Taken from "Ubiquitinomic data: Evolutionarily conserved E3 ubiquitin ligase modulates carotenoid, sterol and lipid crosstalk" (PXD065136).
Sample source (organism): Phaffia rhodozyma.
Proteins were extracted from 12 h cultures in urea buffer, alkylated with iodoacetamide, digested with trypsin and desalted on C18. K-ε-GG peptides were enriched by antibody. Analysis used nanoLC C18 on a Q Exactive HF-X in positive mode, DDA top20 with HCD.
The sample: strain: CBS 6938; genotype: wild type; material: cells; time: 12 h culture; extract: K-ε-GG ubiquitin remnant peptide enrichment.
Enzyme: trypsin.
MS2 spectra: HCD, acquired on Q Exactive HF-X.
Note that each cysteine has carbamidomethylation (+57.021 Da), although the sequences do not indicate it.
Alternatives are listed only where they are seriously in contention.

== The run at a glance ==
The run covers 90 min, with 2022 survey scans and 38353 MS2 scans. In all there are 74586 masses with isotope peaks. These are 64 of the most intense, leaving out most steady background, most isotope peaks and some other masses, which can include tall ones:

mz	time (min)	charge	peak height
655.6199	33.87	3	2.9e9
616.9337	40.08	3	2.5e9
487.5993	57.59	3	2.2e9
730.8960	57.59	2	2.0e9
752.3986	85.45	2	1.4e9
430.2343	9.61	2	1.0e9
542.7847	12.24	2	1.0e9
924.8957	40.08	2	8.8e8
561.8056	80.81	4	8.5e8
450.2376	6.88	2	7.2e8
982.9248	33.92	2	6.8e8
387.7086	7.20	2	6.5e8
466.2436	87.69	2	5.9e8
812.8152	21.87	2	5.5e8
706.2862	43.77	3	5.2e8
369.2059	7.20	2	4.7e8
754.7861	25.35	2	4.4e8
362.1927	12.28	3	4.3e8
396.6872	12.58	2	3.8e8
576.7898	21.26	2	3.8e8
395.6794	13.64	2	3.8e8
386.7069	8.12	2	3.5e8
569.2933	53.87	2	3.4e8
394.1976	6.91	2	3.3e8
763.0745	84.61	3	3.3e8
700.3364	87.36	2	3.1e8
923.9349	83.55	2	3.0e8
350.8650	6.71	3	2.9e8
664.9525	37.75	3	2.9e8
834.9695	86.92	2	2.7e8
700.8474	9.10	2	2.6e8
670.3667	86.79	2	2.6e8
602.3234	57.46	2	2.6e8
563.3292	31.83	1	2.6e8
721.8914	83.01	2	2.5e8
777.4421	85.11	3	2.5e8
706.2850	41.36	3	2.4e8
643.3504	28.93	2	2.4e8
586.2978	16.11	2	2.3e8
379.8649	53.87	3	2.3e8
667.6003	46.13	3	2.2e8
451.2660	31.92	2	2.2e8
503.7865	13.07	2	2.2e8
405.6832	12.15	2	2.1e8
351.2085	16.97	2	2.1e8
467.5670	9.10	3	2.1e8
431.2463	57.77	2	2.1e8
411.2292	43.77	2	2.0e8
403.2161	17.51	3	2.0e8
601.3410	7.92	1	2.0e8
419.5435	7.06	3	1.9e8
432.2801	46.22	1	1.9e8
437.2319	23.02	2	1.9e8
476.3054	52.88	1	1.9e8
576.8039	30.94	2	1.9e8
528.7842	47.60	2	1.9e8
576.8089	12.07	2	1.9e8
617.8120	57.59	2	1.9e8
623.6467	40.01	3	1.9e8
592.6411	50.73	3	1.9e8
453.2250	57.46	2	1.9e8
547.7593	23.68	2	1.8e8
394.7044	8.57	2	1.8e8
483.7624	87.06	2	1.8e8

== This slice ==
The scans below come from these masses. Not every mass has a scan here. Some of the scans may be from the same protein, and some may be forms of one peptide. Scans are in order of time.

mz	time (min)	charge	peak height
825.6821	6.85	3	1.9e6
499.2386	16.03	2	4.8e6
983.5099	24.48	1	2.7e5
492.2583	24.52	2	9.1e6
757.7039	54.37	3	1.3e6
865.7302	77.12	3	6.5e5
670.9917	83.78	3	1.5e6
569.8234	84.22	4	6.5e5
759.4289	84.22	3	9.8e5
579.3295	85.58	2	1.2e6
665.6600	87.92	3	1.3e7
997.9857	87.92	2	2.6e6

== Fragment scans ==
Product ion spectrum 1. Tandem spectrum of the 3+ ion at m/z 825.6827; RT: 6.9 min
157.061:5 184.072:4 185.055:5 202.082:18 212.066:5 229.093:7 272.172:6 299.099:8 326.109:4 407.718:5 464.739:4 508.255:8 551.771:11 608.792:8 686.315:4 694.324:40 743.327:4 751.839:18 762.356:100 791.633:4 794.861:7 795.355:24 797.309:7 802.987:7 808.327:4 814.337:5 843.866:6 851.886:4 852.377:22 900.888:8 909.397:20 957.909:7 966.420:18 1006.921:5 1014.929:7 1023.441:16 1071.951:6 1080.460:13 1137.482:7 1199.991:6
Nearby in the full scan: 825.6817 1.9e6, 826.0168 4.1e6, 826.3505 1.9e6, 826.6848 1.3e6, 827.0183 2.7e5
Labelled peaks: 184.072 b2-H2O; 185.055 b2-NH3; 202.082 b2; 229.093 NN internal; 272.172 y2; 299.099 b3-NH3; 407.718 y7 2+; 464.739 y8 2+; 508.255 y9 2+; 551.771 y10 2+; 608.792 y11 2+; 694.324 y13 2+; 743.327 y14-NH3 2+; 751.839 y14 2+; 795.355 y15 2+; 843.866 y16-NH3 2+; 852.377 y16 2+; 900.888 y17-NH3 2+; 909.397 y17 2+; 957.909 y18-NH3 2+; 966.420 y18 2+; 1014.929 y19-NH3 2+; 1023.441 y19 2+; 1071.951 y20-NH3 2+; 1080.460 y20 2+; 1137.482 y21 2+
Matches: {"SNNNNNNNSN(deam)GNNSSNSNANRPR": 0.98}

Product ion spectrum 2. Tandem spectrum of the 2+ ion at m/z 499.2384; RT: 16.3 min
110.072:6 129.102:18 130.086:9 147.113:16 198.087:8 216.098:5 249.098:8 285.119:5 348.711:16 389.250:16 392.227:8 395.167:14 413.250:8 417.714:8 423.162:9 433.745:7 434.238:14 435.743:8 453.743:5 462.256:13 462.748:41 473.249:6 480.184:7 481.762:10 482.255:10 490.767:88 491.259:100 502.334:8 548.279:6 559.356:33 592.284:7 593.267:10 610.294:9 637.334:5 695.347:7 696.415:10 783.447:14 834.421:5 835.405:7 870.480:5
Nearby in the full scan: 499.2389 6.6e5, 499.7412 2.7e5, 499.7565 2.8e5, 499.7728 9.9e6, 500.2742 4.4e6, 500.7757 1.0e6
Labelled peaks: 285.119 b4-H2O; 548.279 y5; 695.347 y6; 835.405 y8-H2O
Matches: {"SGSAFANTSR": 0.60}

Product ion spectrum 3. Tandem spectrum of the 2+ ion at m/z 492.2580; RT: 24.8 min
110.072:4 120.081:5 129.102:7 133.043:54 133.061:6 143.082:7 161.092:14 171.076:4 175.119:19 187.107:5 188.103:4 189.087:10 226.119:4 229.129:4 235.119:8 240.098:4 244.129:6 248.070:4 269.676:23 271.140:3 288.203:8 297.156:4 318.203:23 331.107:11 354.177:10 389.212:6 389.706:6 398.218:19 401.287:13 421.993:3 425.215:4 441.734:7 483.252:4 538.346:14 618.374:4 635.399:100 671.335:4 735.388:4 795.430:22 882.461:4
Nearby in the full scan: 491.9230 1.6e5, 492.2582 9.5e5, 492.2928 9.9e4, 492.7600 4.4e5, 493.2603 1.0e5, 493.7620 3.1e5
Labelled peaks: 110.072 imm. H; 133.043 imm. C(cam); 161.092 a2; 171.076 b2-H2O; 175.119 y1; 189.087 b2; 235.119 PH internal; 248.070 SC internal; 269.676 y4 2+; 288.203 y2; 318.203 y5 2+; 331.107 b3-H2O; 389.706 y6-NH3 2+; 398.218 y6 2+; 401.287 y3; 441.734 y7 2+; 483.252 prec-H2O 2+; 538.346 y4; 618.374 y5-NH3; 635.399 y5; 795.430 y6; 882.461 y7
Matches: {"TSCPHLLR": 0.99}

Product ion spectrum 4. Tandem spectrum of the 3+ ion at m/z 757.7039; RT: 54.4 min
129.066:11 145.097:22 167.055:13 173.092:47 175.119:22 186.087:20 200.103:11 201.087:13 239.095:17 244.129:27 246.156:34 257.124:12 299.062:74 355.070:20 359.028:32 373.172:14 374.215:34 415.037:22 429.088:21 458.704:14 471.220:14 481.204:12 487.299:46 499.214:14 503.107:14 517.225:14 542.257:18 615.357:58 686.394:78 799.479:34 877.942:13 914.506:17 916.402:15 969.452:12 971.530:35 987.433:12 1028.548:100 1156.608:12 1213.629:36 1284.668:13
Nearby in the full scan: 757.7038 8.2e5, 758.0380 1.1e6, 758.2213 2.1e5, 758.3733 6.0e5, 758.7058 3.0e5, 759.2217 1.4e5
Labelled peaks: 129.066 AG internal; 145.097 a2; 173.092 b2; 175.119 y1; 186.087 GQ internal; 200.103 AQ internal; 201.087 AE internal; 244.129 b3; 246.156 y2; 257.124 AGQ internal; 373.172 b4; 374.215 y3; 471.220 PSSAGA internal; 487.299 y4; 499.214 b6-H2O; 517.225 b6; 615.357 y5; 686.394 y6; 799.479 y7; 877.942 y19 2+; 914.506 y8; 916.402 b11; 971.530 y9; 987.433 b12; 1028.548 y10; 1156.608 y11; 1213.629 y12; 1284.668 y13
Matches: {"TAAEGSPSSAGAAGQGGDLAQLQAR": 0.99}

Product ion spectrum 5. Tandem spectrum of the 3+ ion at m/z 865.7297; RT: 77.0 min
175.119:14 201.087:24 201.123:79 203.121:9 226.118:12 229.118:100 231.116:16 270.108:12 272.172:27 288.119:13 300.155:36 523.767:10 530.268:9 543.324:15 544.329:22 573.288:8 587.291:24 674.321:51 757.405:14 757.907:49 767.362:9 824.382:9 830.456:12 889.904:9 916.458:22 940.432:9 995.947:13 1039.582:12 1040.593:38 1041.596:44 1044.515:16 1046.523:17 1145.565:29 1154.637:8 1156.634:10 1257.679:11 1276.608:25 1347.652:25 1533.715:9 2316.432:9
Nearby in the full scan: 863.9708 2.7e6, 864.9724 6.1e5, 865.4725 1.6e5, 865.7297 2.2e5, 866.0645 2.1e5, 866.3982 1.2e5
Labelled peaks: 175.119 y1; 201.087 AE internal; 201.123 a2; 229.118 b2; 270.108 AES-H2O internal; 272.172 y2; 288.119 AES internal; 300.155 b3; 530.268 y5; 573.288 y10 2+; 587.291 y6; 674.321 y7; 767.362 y13 2+; 824.382 y14 2+; 889.904 y15 2+; 916.458 y8; 940.432 y16 2+; 995.947 b17-NH3 2+; 1044.515 y9; 1145.565 y10; 1276.608 y11; 1347.652 y12; 1533.715 y13
Matches: {"DLAESAQTMNWAMTQK(gg)SGGSNPR at M+1": 0.99}

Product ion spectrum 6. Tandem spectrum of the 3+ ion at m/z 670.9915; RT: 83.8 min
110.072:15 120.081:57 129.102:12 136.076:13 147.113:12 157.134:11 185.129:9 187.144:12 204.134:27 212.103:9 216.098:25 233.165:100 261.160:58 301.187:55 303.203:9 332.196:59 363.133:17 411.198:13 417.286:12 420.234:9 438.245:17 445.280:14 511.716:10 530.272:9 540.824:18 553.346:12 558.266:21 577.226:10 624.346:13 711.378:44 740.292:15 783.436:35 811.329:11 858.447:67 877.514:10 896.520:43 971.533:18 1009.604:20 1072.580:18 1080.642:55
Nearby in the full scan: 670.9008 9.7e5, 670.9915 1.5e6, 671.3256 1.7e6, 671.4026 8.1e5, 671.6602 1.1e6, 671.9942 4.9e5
Labelled peaks: 110.072 imm. H; 120.081 imm. F; 129.102 y1-H2O; 136.076 imm. Y; 147.113 y1; 204.134 y2; 216.098 b2; 301.187 y3; 363.133 b3; 411.198 SSVH internal; 420.234 y4-H2O; 438.245 y4; 577.226 b5; 624.346 y6; 711.378 y7; 740.292 b6; 811.329 b7; 858.447 y8; 971.533 y9; 1072.580 y10
Matches: {"TNM(ox)VDYAQTLFSSVHPGK": 0.99}
Probably co-isolated: FIAILTEHLVGK, charge 2, m/z 670.90; its peaks: 261.160 b2; 303.203 y3; 332.196 b3; 445.280 b4; 553.346 y5; 783.436 y7; 896.520 y8; 1009.604 y9; 1080.642 y10

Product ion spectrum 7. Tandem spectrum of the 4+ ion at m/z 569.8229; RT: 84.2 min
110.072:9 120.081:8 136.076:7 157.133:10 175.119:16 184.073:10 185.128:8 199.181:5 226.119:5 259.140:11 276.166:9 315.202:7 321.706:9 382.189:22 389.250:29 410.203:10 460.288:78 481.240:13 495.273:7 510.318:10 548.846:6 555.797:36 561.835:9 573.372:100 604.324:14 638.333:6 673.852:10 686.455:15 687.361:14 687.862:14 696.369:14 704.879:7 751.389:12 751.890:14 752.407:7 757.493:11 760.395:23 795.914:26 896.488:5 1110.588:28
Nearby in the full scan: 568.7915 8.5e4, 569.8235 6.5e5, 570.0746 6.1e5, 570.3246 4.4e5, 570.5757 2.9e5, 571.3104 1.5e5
Labelled peaks: 110.072 imm. H; 120.081 imm. F; 157.133 AI-CO internal; 175.119 y1; 185.128 AI internal; 259.140 y2-NH3; 276.166 y2; 382.189 b3; 389.250 y3; 410.203 PPSQ internal; 460.288 y4; 481.240 PPSQA internal; 495.273 b4; 555.797 b9 2+; 573.372 y5; 604.324 b10 2+; 686.455 y6; 687.361 b12-H2O 2+; 687.862 b12-H2O 2+ 13C; 696.369 b12 2+; 751.389 b13-H2O 2+; 751.890 b13-H2O 2+ 13C; 757.493 y7; 760.395 b13 2+; 795.914 b14 2+; 1110.588 b9
Matches: {"MLHITRPFNPPSQAILAITR": 0.99}

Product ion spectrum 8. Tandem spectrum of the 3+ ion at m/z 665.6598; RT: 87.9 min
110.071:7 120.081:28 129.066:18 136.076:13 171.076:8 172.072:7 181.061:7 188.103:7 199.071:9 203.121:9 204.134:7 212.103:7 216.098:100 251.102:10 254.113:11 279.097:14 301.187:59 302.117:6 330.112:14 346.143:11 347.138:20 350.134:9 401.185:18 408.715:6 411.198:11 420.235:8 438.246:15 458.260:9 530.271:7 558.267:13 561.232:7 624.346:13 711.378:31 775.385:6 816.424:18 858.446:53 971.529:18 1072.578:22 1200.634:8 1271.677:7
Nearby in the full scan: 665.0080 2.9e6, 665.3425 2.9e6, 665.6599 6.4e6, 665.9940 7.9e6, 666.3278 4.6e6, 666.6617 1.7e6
Compared with scan 6, the neutral mass is about 16.00 Da lighter. Recurring here: that scan's y2, y3, y4, y6, y7, y8, y9 and y10. Shifted by that mass: scan 6's b3 to 347.138, b5 to 561.232.
Labelled peaks: 110.071 imm. H; 120.081 imm. F; 136.076 imm. Y; 188.103 a2; 199.071 b2-NH3; 204.134 y2; 216.098 b2; 251.102 DY-CO internal; 279.097 DY internal; 301.187 y3; 330.112 b3-NH3; 346.143 MVD internal; 347.138 b3; 350.134 DYA internal; 411.198 SSVH internal; 420.235 y4-H2O; 438.246 y4; 561.232 b5; 624.346 y6; 711.378 y7; 775.385 y14 2+; 858.446 y8; 971.529 y9; 1072.578 y10; 1200.634 y11; 1271.677 y12
Matches: {"TNMVDYAQTLFSSVHPGK": 0.99}

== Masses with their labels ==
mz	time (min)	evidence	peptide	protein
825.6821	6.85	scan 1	SNNNNNNNSN(deam)GNNSSNSNANRPR	INT6
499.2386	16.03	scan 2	SGSAFANTSR (uncertain)	INT6, if the peptide is right
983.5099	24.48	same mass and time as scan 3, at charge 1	TSCPHLLR	INT6
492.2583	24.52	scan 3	TSCPHLLR	INT6
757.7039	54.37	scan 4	TAAEGSPSSAGAAGQGGDLAQLQAR	INT6
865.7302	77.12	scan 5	DLAESAQTMNWAMTQK(gg)SGGSNPR at M+1	INT6
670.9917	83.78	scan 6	TNM(ox)VDYAQTLFSSVHPGK	INT6
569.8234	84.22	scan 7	MLHITRPFNPPSQAILAITR	INT6
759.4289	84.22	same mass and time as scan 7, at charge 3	MLHITRPFNPPSQAILAITR	INT6
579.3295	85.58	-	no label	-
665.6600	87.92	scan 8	TNMVDYAQTLFSSVHPGK	INT6
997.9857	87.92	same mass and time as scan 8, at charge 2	TNMVDYAQTLFSSVHPGK	INT6

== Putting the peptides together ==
- Scans 1, 3, 4, 5, 6, 7 and 8: 6 peptides of Eukaryotic translation initiation factor 3 subunit E (INT6, A0A0F7SUJ9, Phaffia rhodozyma). These scans cover residues 50-67, 210-234, 270-277, 424-466 and 470-492 of its 508 residues. Scan 2 may belong here too.